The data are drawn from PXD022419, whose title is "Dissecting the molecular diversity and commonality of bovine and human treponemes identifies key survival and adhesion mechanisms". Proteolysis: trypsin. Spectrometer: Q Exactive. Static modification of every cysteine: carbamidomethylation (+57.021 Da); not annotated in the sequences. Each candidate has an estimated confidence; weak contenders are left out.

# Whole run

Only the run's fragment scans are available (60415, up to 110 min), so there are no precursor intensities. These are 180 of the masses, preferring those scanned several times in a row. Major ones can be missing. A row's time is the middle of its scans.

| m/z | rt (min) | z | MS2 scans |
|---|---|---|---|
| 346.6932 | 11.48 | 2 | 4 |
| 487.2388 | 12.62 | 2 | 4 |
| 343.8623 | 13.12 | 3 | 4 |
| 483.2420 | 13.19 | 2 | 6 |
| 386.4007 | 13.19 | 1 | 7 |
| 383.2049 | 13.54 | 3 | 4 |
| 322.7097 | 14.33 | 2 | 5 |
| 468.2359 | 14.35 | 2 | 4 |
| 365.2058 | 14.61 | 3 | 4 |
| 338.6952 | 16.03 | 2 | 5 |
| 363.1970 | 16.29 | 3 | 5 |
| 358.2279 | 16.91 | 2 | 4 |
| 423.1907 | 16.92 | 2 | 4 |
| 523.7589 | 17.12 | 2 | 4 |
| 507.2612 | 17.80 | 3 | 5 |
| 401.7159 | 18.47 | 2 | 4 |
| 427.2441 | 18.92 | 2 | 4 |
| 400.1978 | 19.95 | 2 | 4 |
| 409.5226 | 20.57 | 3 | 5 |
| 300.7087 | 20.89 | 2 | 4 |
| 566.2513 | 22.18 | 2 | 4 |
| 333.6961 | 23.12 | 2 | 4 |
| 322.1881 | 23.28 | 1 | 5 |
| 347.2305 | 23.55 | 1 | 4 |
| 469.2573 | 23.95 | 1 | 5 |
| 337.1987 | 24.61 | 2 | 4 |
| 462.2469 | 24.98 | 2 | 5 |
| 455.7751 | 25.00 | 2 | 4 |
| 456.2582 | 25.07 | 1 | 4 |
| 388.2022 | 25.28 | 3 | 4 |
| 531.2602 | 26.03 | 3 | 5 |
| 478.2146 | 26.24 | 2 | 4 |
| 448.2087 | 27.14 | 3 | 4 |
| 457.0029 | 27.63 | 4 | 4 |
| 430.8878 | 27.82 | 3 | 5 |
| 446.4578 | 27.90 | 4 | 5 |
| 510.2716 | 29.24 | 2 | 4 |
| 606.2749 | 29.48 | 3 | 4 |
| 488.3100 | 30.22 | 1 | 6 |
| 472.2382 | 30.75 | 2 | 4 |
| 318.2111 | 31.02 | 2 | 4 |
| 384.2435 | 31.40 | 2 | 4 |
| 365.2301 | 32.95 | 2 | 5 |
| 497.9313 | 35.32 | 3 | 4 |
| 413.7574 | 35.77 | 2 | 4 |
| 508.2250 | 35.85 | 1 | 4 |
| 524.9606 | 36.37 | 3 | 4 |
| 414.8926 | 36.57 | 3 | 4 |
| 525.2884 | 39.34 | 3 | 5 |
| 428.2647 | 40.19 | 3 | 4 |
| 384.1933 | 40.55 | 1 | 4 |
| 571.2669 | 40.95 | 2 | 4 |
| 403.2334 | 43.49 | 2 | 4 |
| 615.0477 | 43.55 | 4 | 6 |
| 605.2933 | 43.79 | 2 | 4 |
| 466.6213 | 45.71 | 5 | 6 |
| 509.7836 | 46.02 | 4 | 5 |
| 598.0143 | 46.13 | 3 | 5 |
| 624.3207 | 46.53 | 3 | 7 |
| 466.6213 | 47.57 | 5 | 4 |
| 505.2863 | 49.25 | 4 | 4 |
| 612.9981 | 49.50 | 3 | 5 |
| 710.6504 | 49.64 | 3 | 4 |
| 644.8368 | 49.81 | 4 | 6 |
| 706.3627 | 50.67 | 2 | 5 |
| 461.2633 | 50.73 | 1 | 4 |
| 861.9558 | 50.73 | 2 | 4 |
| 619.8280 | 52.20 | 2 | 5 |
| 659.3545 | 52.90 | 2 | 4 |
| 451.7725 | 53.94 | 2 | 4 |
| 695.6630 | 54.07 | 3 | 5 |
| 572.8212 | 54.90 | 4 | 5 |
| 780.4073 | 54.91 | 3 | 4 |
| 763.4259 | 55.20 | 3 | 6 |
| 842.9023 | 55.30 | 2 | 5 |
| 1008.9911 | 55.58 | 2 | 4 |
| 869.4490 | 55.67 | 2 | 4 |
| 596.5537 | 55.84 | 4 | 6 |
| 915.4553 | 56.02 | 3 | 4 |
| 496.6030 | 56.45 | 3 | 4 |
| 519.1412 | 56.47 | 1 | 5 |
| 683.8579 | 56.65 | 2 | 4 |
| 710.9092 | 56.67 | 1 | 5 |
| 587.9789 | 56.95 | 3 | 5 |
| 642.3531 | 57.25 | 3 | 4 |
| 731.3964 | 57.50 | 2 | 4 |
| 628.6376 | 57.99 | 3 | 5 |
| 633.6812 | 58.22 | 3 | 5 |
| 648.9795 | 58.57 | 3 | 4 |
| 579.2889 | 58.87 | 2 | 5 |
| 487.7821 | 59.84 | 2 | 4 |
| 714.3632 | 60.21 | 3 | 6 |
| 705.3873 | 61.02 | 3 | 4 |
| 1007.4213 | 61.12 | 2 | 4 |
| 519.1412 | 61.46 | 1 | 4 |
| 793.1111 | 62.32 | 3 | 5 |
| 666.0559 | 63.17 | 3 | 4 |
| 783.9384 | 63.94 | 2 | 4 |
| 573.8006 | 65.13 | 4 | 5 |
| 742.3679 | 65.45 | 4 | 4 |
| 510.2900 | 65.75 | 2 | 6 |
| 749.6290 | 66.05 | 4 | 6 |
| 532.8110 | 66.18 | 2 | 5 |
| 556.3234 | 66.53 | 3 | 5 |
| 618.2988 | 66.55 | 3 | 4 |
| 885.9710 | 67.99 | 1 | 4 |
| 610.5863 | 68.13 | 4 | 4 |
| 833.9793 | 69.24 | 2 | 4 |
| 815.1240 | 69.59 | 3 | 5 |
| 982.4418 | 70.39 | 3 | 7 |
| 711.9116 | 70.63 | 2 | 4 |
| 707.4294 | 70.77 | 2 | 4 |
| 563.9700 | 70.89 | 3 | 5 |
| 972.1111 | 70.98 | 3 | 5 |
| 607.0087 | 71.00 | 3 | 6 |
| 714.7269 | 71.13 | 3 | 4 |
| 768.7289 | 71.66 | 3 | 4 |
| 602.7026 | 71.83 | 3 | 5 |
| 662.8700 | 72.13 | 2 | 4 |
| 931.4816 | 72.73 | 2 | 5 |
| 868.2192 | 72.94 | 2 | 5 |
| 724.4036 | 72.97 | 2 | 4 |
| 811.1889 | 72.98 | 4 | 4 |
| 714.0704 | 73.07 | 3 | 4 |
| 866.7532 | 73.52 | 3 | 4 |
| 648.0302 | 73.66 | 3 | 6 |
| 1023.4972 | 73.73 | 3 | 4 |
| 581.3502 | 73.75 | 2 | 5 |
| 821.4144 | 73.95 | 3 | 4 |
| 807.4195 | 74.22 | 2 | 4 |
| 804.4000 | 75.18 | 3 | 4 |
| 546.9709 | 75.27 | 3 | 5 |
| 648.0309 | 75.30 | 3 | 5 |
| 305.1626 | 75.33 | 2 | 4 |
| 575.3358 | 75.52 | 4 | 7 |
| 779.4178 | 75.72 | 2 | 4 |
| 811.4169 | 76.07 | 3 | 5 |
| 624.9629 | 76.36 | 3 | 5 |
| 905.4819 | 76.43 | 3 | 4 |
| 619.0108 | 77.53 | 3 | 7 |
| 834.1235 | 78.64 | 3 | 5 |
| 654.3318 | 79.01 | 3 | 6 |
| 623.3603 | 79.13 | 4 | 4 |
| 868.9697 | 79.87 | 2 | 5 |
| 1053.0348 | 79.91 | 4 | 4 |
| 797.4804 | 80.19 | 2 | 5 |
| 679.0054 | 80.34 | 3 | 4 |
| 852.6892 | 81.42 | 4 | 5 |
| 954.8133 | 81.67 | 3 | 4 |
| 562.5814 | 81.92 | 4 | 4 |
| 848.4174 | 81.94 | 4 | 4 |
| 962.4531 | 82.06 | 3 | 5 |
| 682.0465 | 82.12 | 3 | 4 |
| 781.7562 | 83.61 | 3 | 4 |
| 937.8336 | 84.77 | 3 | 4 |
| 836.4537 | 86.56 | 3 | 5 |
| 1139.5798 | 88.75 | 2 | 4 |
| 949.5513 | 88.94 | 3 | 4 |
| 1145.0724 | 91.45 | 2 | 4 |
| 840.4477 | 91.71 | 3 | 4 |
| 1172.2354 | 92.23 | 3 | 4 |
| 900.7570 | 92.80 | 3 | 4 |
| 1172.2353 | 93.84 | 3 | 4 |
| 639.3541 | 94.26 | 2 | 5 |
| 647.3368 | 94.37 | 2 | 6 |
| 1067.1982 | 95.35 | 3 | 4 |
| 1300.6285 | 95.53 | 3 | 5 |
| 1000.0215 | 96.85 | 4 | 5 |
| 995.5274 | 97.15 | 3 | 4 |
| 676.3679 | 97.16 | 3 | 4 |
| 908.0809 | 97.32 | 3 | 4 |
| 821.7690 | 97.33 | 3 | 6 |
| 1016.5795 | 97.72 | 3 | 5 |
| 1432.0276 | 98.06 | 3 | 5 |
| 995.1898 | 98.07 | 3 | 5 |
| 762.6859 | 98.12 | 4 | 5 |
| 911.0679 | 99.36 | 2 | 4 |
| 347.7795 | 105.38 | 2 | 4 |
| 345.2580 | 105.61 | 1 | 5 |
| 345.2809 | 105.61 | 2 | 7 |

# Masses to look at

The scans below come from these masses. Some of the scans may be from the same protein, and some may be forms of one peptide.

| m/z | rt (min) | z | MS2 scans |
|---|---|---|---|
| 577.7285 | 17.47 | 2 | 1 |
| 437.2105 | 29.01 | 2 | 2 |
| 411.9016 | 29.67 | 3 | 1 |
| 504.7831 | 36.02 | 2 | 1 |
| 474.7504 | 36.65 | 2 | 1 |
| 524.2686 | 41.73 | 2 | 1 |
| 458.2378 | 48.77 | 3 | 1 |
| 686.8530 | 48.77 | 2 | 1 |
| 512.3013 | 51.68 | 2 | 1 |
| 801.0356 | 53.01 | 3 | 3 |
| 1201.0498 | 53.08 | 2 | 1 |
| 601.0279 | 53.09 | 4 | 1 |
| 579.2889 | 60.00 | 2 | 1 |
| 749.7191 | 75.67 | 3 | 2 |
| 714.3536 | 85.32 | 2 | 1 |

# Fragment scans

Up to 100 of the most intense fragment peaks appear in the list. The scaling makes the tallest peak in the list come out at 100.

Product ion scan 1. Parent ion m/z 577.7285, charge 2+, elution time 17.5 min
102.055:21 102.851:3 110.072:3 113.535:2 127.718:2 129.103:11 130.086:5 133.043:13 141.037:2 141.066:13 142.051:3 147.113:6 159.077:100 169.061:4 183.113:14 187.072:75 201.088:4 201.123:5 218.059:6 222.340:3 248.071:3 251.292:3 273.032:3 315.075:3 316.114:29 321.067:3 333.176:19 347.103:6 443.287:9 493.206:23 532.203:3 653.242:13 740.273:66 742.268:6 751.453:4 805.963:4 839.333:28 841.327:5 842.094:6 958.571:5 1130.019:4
Identified fragments: y1 = 147.11, y3 = 333.18, y4 = 493.21, y5 = 653.24, y6 = 740.27, y7 = 839.33, b2 = 187.07, b3 = 316.11, y1-H2O = 129.10, y1-NH3 = 130.09, b2-H2O = 169.06, a2 = 159.08, internal AE = 201.09, internal CG = 218.06, internal SC = 248.07, internal CC = 321.07, internal CGE = 347.10, imm. E = 102.06, imm. C(cam) = 133.04
Candidates, best first:
  DAEVSCCGEK, probability 0.99
Protein: Desulfoferrodoxin (dfx, A0A0B7GX85, Treponema phagedenis)

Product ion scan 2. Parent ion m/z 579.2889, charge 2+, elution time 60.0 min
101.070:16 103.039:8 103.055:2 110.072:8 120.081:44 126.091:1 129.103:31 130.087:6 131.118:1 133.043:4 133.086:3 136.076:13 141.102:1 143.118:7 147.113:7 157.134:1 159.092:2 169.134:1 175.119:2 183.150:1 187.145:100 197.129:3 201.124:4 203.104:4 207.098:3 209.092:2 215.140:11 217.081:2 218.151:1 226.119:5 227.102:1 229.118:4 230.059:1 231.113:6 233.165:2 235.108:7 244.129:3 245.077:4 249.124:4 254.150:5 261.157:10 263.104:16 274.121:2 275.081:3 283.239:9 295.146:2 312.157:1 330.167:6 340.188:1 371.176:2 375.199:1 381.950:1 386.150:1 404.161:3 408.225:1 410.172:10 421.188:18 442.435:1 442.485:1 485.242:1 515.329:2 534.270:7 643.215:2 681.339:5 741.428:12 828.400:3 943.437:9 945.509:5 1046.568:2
Identified fragments: y1 = 147.11, y2 = 261.16, y3 = 421.19, y4 = 534.27, y5 = 681.34, y7 = 943.44, b2 = 215.14, b3 = 330.17, y1-H2O = 129.10, y1-NH3 = 130.09, y2-NH3 = 244.13, y3-NH3 = 404.16, b2-H2O = 197.13, b3-H2O = 312.16, a2 = 187.15, internal ID-CO = 201.12, internal ID = 229.12, internal DF-CO = 235.11, internal DF = 263.10, internal LC = 274.12, internal CN = 275.08, internal FF = 295.15, internal DFF = 410.17, imm. F = 120.08, imm. C(cam) = 133.04
Candidates, best first:
  TIDFFLCNK, probability 0.99
Protein: Desulfoferrodoxin (dfx, A0A0B7GX85, Treponema phagedenis)

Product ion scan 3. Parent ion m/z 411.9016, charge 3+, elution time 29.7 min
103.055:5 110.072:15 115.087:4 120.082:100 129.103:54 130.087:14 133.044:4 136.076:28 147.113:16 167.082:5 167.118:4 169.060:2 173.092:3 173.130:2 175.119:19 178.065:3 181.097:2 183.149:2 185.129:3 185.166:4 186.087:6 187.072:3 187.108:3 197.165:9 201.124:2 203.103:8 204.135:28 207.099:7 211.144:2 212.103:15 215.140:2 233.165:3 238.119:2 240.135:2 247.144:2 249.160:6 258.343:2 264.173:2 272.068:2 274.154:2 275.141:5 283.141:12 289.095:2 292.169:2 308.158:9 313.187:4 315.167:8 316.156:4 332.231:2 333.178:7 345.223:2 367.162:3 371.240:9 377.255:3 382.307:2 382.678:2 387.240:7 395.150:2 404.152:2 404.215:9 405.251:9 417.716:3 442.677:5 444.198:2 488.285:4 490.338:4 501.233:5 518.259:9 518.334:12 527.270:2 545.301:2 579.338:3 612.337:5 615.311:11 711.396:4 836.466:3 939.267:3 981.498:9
Identified fragments: y1 = 147.11, y2 = 204.14, y3 = 333.18, y4 = 404.22, y5 = 518.26, y6 = 615.31, y6²⁺ = 308.16, b2 = 292.17, b3 = 405.25, b4 = 518.33, y1-H2O = 129.10, y1-NH3 = 130.09, y2-NH3 = 187.11, y3-H2O = 315.17, y5-NH3 = 501.23, b2-H2O = 274.15, b2-NH3 = 275.14, b3-H2O = 387.24, a2 = 264.17, a3 = 377.26, a4 = 490.34, internal PNA = 283.14, imm. Y = 136.08
Candidates, best first:
  KYLLTPNAEGK, probability 0.99
Protein: Aldose 1-epimerase (mro, A0A0B7GTY7, Treponema phagedenis)

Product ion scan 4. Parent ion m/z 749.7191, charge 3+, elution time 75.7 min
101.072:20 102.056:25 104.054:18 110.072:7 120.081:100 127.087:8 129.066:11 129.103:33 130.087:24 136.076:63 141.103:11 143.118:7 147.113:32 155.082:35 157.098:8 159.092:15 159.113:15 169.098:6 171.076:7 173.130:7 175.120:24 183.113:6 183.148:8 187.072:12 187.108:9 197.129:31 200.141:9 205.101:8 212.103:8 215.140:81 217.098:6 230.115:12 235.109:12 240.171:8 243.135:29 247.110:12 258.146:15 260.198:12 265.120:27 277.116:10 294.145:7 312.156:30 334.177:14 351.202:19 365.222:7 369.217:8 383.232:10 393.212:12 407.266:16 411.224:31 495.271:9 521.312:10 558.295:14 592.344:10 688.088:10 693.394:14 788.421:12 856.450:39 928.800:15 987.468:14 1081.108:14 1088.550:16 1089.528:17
Identified fragments: y1 = 147.11, y2 = 260.20, y3 = 407.27, y4 = 521.31, y5 = 592.34, y6 = 693.39, y7 = 856.45, y9 = 1088.55, b2 = 243.14, y1-H2O = 129.10, y1-NH3 = 130.09, b3-H2O = 312.16, b4-H2O = 411.22, b5-H2O = 558.30, a1 = 102.06, a2 = 215.14, internal PG-CO = 127.09, internal PG = 155.08, internal SV-CO = 159.11, internal SV-H2O = 169.10, internal SV = 187.11, internal TQ-H2O = 212.10, internal FS-H2O = 217.10, internal TQ = 230.12, internal FS = 235.11, internal YT-H2O = 247.11, internal YT = 265.12, internal SVF = 334.18, internal PGLT = 369.22, imm. Q = 101.07, imm. M = 104.05, imm. F = 120.08, imm. Y = 136.08
Candidates, best first:
  EISVFSTQPGLTMYTANFLK, probability 0.90
Protein: Aldose 1-epimerase (mro, A0A0B7GTY7, Treponema phagedenis)

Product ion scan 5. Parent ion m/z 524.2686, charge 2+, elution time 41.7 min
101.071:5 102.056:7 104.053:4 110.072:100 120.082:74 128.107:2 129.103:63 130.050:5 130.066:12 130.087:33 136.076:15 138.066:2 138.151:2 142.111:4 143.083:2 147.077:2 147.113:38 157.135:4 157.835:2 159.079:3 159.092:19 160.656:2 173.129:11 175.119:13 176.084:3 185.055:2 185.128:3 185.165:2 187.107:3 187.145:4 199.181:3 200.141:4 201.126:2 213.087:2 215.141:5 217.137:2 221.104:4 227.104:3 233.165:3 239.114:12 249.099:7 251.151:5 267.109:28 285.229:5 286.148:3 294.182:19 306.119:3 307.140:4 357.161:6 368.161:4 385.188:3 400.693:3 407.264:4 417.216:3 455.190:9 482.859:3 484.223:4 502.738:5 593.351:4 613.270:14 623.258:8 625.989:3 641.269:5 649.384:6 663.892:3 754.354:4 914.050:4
Identified fragments: y1 = 147.11, y2 = 294.18, y3 = 407.26, y4 = 593.35, b2 = 267.11, b3 = 368.16, b4 = 455.19, b5 = 641.27, b6 = 754.35, y1-H2O = 129.10, y1-NH3 = 130.09, b2-H2O = 249.10, b5-H2O = 623.26, a2 = 239.11, a5 = 613.27, imm. E = 102.06, imm. H = 110.07, imm. F = 120.08, imm. W = 159.09
Candidates, best first:
  HETSWLFK, probability 0.99
Protein: Aldose 1-epimerase (mro, A0A0B7GTY7, Treponema phagedenis)

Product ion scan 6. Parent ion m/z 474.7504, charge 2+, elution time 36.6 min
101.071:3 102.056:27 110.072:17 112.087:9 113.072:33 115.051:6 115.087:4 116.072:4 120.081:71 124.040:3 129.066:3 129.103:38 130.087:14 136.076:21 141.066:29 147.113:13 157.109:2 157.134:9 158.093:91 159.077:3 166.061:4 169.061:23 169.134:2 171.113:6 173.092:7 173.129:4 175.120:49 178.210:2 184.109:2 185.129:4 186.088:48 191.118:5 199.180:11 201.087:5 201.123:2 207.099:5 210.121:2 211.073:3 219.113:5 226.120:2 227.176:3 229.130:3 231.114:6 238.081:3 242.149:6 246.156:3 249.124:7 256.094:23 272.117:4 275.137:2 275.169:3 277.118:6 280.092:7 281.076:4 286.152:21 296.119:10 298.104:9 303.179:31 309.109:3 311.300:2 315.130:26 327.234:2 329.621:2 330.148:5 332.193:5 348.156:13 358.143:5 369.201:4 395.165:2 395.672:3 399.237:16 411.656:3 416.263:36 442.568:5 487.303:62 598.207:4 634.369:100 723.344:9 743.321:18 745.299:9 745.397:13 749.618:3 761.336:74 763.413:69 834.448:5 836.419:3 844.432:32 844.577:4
Identified fragments: y1 = 175.12, y2 = 246.16, y3 = 303.18, y4 = 416.26, y5 = 487.30, y6 = 634.37, y7 = 763.41, y8 = 834.45, b2 = 186.09, b3 = 315.13, y1-H2O = 157.11, y2-NH3 = 229.13, y3-NH3 = 286.15, y4-NH3 = 399.24, y7-H2O = 745.40, b2-NH3 = 169.06, b3-NH3 = 298.10, a2 = 158.09, internal GA-CO = 101.07, internal GA = 129.07, internal AL-CO = 157.13, internal LG = 171.11, internal AE-CO = 173.09, internal AL = 185.13, internal FA-CO = 191.12, internal AE = 201.09, internal FA = 219.11, internal ALG = 242.15, internal EF-CO = 249.12, internal EF = 277.12, internal AEF-H2O = 330.15, internal AEF = 348.16, imm. E = 102.06, imm. R-NH3 = 112.09, imm. F = 120.08
Candidates, best first:
  NAEFALGAR, probability 0.99
Protein: Aldose 1-epimerase (mro, A0A0B7GTY7, Treponema phagedenis)

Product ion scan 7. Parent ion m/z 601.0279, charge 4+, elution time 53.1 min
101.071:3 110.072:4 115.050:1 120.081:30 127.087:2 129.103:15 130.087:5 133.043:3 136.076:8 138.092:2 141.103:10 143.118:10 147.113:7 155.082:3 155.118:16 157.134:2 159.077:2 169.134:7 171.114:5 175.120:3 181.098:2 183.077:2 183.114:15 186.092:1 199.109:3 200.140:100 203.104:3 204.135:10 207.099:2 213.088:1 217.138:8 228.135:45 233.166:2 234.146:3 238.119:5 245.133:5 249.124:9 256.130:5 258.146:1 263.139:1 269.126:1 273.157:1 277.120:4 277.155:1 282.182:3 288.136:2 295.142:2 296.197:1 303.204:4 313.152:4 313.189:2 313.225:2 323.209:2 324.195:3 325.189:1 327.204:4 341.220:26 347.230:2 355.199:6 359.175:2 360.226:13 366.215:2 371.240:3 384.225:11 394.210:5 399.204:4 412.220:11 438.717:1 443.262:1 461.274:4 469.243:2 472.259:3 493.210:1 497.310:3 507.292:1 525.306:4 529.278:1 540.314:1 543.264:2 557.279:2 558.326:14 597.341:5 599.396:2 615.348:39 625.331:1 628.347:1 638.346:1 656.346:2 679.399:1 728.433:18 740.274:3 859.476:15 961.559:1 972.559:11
Compared with scan 1, this peptide measures about 1246.64 Da heavier. Recurring here: that scan's y1, y4 and y6.
Identified fragments: y1 = 147.11, y4 = 493.21, y6 = 740.27, b2 = 171.11, b3 = 228.14, y1-H2O = 129.10, y1-NH3 = 130.09, y2-H2O = 258.15, a2 = 143.12, a3 = 200.14, imm. F = 120.08, imm. C(cam) = 133.04
Candidates, best first:
  GIGTFIALDACKDAEVSCCGEK, probability 0.60
Protein: Desulfoferrodoxin (dfx, A0A0B7GX85, Treponema phagedenis), if the peptide is right
Likely interfering peptide: NILMIGPTGVGK, 2+, precursor 600.35. Ions: y2 = 204.14, y3 = 303.20, b3 = 341.22, y4 = 360.23, y5 = 461.27, b4 = 472.26, y6 = 558.33, y7 = 615.35, y8 = 728.43, y9 = 859.48, y10 = 972.56

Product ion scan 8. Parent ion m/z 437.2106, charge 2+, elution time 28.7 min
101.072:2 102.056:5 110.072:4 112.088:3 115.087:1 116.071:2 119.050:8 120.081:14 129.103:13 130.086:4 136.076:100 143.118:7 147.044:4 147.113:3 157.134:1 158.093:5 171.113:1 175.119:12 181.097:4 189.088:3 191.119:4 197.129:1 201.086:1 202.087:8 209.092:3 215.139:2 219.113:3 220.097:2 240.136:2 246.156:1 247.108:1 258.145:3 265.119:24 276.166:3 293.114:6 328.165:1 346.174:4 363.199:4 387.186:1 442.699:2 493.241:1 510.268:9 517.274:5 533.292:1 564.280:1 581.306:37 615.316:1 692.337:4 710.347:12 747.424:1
Identified fragments: y1 = 175.12, y2 = 276.17, y3 = 363.20, y4 = 510.27, y5 = 581.31, y6 = 710.35, b2 = 293.11, y1-NH3 = 158.09, y3-NH3 = 346.17, y4-NH3 = 493.24, y5-NH3 = 564.28, y6-H2O = 692.34, a2 = 265.12, internal ST = 189.09, internal AF-CO = 191.12, internal EA = 201.09, internal AF = 219.11, imm. E = 102.06, imm. R-NH3 = 112.09, imm. F = 120.08, imm. Y = 136.08
Candidates, best first:
  YEAFSTR, probability 0.99
Protein: Aldose 1-epimerase (mro, A0A0B7GTY7, Treponema phagedenis)

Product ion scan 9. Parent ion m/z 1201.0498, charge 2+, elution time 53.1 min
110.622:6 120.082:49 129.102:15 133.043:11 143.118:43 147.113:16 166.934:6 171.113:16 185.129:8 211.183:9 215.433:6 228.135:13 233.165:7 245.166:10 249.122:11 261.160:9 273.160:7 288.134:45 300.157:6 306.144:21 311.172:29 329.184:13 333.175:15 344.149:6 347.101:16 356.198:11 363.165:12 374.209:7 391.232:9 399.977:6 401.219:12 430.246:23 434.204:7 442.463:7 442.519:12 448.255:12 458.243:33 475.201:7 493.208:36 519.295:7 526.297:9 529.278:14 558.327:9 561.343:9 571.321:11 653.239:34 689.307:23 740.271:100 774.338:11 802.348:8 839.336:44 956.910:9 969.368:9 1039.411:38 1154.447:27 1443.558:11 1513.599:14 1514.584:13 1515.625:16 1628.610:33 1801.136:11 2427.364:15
Against scan 1, this peptide measures about 1246.64 Da heavier. The peaks in common include that scan's y1, y3, y4, y5, y6 and y7.
Identified fragments: y1 = 147.11, y3 = 333.18, y4 = 493.21, y5 = 653.24, y6 = 740.27, y7 = 839.34, y9 = 1039.41, y10 = 1154.45, y13 = 1513.60, b2 = 171.11, b3 = 228.14, b4 = 329.18, y1-H2O = 129.10, y4-H2O = 475.20, b4-H2O = 311.17, b5-H2O = 458.24, b6-H2O = 571.32, a2 = 143.12, internal IA = 185.13, internal FI-CO = 233.17, internal TF = 249.12, internal FI = 261.16, internal GTF-H2O = 288.13, internal ALD = 300.16, internal GTF = 306.14, internal DAC = 347.10, imm. F = 120.08, imm. C(cam) = 133.04
Candidates, best first:
  GIGTFIALDACKDAEVSCCGEK, probability 0.99
Protein: Desulfoferrodoxin (dfx, A0A0B7GX85, Treponema phagedenis)

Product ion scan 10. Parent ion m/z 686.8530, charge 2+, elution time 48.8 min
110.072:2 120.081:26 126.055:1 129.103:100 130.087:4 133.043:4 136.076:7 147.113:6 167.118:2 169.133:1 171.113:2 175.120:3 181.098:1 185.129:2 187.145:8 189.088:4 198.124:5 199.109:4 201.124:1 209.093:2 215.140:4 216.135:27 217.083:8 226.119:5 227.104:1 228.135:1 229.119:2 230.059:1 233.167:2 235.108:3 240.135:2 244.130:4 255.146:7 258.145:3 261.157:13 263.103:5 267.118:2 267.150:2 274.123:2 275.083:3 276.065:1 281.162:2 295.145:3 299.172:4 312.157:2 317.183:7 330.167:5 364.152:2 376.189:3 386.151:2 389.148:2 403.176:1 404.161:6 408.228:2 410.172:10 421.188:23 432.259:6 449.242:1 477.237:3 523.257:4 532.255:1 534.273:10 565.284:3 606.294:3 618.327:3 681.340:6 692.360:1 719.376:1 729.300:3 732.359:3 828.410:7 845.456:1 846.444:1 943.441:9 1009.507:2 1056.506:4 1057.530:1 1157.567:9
Relative to scan 2, the neutral mass is about 215.13 Da heavier. The peaks in common include that scan's y1, y2, y3, y4, y5 and y7.
Identified fragments: y1 = 147.11, y2 = 261.16, y3 = 421.19, y4 = 534.27, y5 = 681.34, y6 = 828.41, y7 = 943.44, y9 = 1157.57, b2 = 216.14, b3 = 317.18, b6 = 692.36, y1-H2O = 129.10, y1-NH3 = 130.09, y2-NH3 = 244.13, y3-H2O = 403.18, y3-NH3 = 404.16, b2-H2O = 198.12, b2-NH3 = 199.11, b3-H2O = 299.17, internal TID-H2O = 312.16, internal TID = 330.17, internal IDF = 376.19, internal FFL = 408.23, internal DFF = 410.17, internal TIDF = 477.24, internal IDFF = 523.26, imm. F = 120.08, imm. C(cam) = 133.04
Candidates, best first:
  SKTIDFFLCNK, probability 0.99
Protein: Desulfoferrodoxin (dfx, A0A0B7GX85, Treponema phagedenis)

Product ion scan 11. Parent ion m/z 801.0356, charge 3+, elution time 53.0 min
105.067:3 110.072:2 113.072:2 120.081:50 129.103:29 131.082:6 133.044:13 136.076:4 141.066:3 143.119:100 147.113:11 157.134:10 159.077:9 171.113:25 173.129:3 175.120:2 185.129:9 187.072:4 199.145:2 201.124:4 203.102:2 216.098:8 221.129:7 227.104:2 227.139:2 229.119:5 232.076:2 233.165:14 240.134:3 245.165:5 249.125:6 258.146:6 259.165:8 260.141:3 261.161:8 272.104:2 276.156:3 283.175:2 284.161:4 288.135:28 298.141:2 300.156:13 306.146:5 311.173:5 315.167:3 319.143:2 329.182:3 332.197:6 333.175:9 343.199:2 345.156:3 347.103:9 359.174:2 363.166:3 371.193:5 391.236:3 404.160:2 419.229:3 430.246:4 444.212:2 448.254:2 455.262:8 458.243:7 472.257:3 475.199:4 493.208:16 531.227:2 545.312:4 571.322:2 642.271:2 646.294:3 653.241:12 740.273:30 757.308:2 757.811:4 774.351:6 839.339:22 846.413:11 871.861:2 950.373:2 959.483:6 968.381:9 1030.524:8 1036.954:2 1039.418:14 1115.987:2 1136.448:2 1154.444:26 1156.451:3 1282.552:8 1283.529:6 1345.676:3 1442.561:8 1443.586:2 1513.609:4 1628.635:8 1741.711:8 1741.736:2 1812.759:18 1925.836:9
The same neutral mass as scan 9, at another charge and at about the same time. The peaks in common include that scan's y3, y4, y5, y6, y7, y9, y10 and y13.
Identified fragments: y1 = 147.11, y2 = 276.16, y3 = 333.18, y4 = 493.21, y5 = 653.24, y6 = 740.27, y7 = 839.34, y8 = 968.38, y9 = 1039.42, y10 = 1154.44, y11 = 1282.55, y12 = 1442.56, y13 = 1513.61, y13²⁺ = 757.31, y14 = 1628.64, y15 = 1741.71, y16 = 1812.76, y17 = 1925.84, y18²⁺ = 1036.95, y20²⁺ = 1115.99, b2 = 171.11, b4 = 329.18, y1-H2O = 129.10, y2-H2O = 258.15, y3-H2O = 315.17, y4-H2O = 475.20, y8-H2O = 950.37, y10-H2O = 1136.45, b4-H2O = 311.17, b5-H2O = 458.24, b6-H2O = 571.32, a2 = 143.12, internal GT-CO = 131.08, internal GT-H2O = 141.07, internal IA-CO = 157.13, internal GT = 159.08, internal IA = 185.13, internal DA = 187.07, internal LD-CO = 201.12, internal TF-CO = 221.13, internal LD = 229.12, internal AC = 232.08, internal FI-CO = 233.17, internal TF = 249.13, internal FI = 261.16, internal GTF-H2O = 288.14, internal ALD = 300.16, internal GTF = 306.15, internal FIA = 332.20, internal DAC = 347.10, internal ALDA = 371.19, internal CKD = 404.16, internal IGTF = 419.23, internal KDAE = 444.21, imm. F = 120.08, imm. C(cam) = 133.04
Candidates, best first:
  GIGTFIALDACKDAEVSCCGEK, probability 0.99
Protein: Desulfoferrodoxin (dfx, A0A0B7GX85, Treponema phagedenis)

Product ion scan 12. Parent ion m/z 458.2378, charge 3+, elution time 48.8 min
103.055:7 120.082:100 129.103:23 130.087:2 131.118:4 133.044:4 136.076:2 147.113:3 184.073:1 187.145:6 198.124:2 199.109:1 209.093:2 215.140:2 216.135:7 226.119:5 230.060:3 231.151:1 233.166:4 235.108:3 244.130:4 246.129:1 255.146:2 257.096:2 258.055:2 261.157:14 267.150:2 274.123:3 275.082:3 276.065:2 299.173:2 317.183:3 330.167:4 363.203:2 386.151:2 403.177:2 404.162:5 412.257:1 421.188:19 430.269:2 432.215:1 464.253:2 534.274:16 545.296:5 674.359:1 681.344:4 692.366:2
Same neutral mass as scan 10, at another charge and at about the same time. The peaks in common include that scan's b2, b3, b6, y1, y2, y3, y4 and y5.
Identified fragments: y1 = 147.11, y2 = 261.16, y3 = 421.19, y4 = 534.27, y5 = 681.34, b2 = 216.14, b3 = 317.18, b4 = 430.27, b5 = 545.30, b6 = 692.37, y1-H2O = 129.10, y1-NH3 = 130.09, y2-NH3 = 244.13, y3-H2O = 403.18, y3-NH3 = 404.16, b2-H2O = 198.12, b2-NH3 = 199.11, b3-H2O = 299.17, b4-H2O = 412.26, b6-H2O = 674.36, internal TI-CO = 187.15, internal TI = 215.14, internal LC-CO = 246.13, internal LC = 274.12, internal CN = 275.08, internal TID = 330.17, imm. F = 120.08, imm. C(cam) = 133.04
Candidates, best first:
  SKTIDFFLCNK, probability 0.99
Protein: Desulfoferrodoxin (dfx, A0A0B7GX85, Treponema phagedenis)

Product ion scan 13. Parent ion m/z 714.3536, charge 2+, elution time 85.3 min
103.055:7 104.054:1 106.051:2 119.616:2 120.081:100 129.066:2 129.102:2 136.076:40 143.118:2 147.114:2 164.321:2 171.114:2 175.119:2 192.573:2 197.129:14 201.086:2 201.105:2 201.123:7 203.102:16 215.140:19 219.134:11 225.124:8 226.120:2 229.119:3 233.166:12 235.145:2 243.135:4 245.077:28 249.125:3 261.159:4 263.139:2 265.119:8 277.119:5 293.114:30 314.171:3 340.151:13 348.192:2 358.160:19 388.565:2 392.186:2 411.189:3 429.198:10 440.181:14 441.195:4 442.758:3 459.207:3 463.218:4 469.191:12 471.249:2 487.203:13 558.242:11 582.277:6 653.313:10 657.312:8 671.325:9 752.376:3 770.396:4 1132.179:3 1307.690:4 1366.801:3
Identified fragments: y1 = 106.05, y2 = 219.13, b2 = 243.14, b3 = 358.16, b4 = 487.20, b6 = 671.33, b7 = 770.40, y2-H2O = 201.12, y3-H2O = 348.19, b2-H2O = 225.12, b3-H2O = 340.15, b4-H2O = 469.19, b5-H2O = 582.28, b6-H2O = 653.31, b7-H2O = 752.38, a2 = 215.14, a4 = 459.21, internal AV-CO = 143.12, internal AV = 171.11, internal ID = 229.12, internal FL-CO = 233.17, internal VY-CO = 235.15, internal DE = 245.08, internal EF-CO = 249.13, internal FL = 261.16, internal VY = 263.14, internal YE-CO = 265.12, internal EF = 277.12, internal YE = 293.11, internal EIA = 314.17, internal DEIA = 429.20, internal YEF = 440.18, internal AVYE = 463.22, imm. F = 120.08, imm. Y = 136.08
Candidates, best first:
  EIDEIAVYEFLS, probability 0.99
Protein: FG-GAP repeat protein (FUT82_11210, A0A0B7GQC8, Treponema phagedenis)

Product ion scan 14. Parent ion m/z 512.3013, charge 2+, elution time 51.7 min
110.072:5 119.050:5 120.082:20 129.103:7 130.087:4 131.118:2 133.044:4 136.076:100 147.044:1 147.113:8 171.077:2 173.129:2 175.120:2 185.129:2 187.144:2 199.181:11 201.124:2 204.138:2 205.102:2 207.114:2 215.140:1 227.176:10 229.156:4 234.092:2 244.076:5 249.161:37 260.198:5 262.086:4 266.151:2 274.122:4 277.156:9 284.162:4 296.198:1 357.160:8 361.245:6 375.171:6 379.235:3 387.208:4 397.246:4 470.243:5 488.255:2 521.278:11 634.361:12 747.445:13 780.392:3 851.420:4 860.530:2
Identified fragments: y1 = 147.11, y2 = 260.20, y3 = 361.25, y4 = 521.28, y5 = 634.36, y6 = 747.45, y7 = 860.53, b2 = 277.16, y1-H2O = 129.10, y1-NH3 = 130.09, a2 = 249.16, internal TI-CO = 187.14, internal LI-CO = 199.18, internal TI = 215.14, internal LI = 227.18, internal CT-CO = 234.09, internal CT-H2O = 244.08, internal CT = 262.09, internal LC = 274.12, internal LCT-H2O = 357.16, internal LCT = 375.17, internal ILC = 387.21, internal ILCT = 488.26, imm. C(cam) = 133.04, imm. Y = 136.08
Candidates, best first:
  YLILCTIK, probability 0.99
Protein: FG-GAP repeat protein (FUT82_11210, A0A0B7GQC8, Treponema phagedenis)

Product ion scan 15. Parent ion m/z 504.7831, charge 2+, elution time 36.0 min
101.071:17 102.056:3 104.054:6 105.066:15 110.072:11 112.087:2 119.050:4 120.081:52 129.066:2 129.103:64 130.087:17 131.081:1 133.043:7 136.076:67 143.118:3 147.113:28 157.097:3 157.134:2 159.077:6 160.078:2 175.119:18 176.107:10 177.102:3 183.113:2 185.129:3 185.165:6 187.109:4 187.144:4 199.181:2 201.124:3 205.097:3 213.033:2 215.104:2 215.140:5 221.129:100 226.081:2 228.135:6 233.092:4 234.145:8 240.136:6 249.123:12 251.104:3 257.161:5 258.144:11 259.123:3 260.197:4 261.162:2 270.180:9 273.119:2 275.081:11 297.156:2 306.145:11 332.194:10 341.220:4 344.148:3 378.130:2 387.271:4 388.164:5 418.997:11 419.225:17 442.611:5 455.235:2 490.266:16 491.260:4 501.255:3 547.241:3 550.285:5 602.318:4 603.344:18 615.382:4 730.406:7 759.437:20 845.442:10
Identified fragments: y1 = 147.11, y3 = 332.19, y4 = 419.23, y5 = 490.27, y6 = 603.34, y8 = 759.44, b2 = 249.12, b3 = 306.15, y1-H2O = 129.10, y1-NH3 = 130.09, y2-H2O = 257.16, y2-NH3 = 258.14, a2 = 221.13, internal AS-CO = 131.08, internal GV = 157.10, internal LA-CO = 157.13, internal AS = 159.08, internal FG-CO = 177.10, internal LA = 185.13, internal FG = 205.10, internal GVL = 270.18, internal SGQ = 273.12, internal GVLA = 341.22, imm. Q = 101.07, imm. F = 120.08
Candidates, best first:
  TFGVLASGQK isolated at M+1, probability 0.99
Protein: Aldose 1-epimerase (mro, A0A0B7GTY7, Treponema phagedenis)

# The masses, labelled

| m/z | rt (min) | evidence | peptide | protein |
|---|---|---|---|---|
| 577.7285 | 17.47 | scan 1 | DAEVSCCGEK | dfx |
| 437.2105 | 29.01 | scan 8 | YEAFSTR | mro |
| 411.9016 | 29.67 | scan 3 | KYLLTPNAEGK | mro |
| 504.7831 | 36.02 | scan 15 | TFGVLASGQK isolated at M+1 | mro |
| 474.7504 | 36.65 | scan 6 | NAEFALGAR | mro |
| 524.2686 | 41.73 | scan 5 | HETSWLFK | mro |
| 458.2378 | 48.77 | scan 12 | SKTIDFFLCNK | dfx |
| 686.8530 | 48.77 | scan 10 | SKTIDFFLCNK | dfx |
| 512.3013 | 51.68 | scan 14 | YLILCTIK | FG-GAP repeat protein (A0A0B7GQC8) |
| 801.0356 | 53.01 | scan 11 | GIGTFIALDACKDAEVSCCGEK | dfx |
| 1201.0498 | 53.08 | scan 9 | GIGTFIALDACKDAEVSCCGEK | dfx |
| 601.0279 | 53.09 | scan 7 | GIGTFIALDACKDAEVSCCGEK (uncertain) | dfx, if the peptide is right |
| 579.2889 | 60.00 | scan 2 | TIDFFLCNK | dfx |
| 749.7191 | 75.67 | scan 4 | EISVFSTQPGLTMYTANFLK | mro |
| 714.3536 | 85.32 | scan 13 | EIDEIAVYEFLS | FG-GAP repeat protein (A0A0B7GQC8) |

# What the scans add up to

- Scans 1, 2, 9, 10, 11 and 12: 4 peptides of Desulfoferrodoxin (dfx, A0A0B7GX85, Treponema phagedenis). These scans cover residues 2-34 of its 128 residues. Scan 7 may belong here too.
- Scans 3, 4, 5, 6, 8 and 15: 6 peptides of Aldose 1-epimerase (mro, A0A0B7GTY7, Treponema phagedenis). These scans cover residues 7-16, 83-102, 165-171, 279-298 and 343-350 of its 351 residues.
- Scans 13 and 14: 2 peptides of FG-GAP repeat protein (FUT82_11210, A0A0B7GQC8, Treponema phagedenis). These scans cover residues 125-132 and 341-352 of its 352 residues.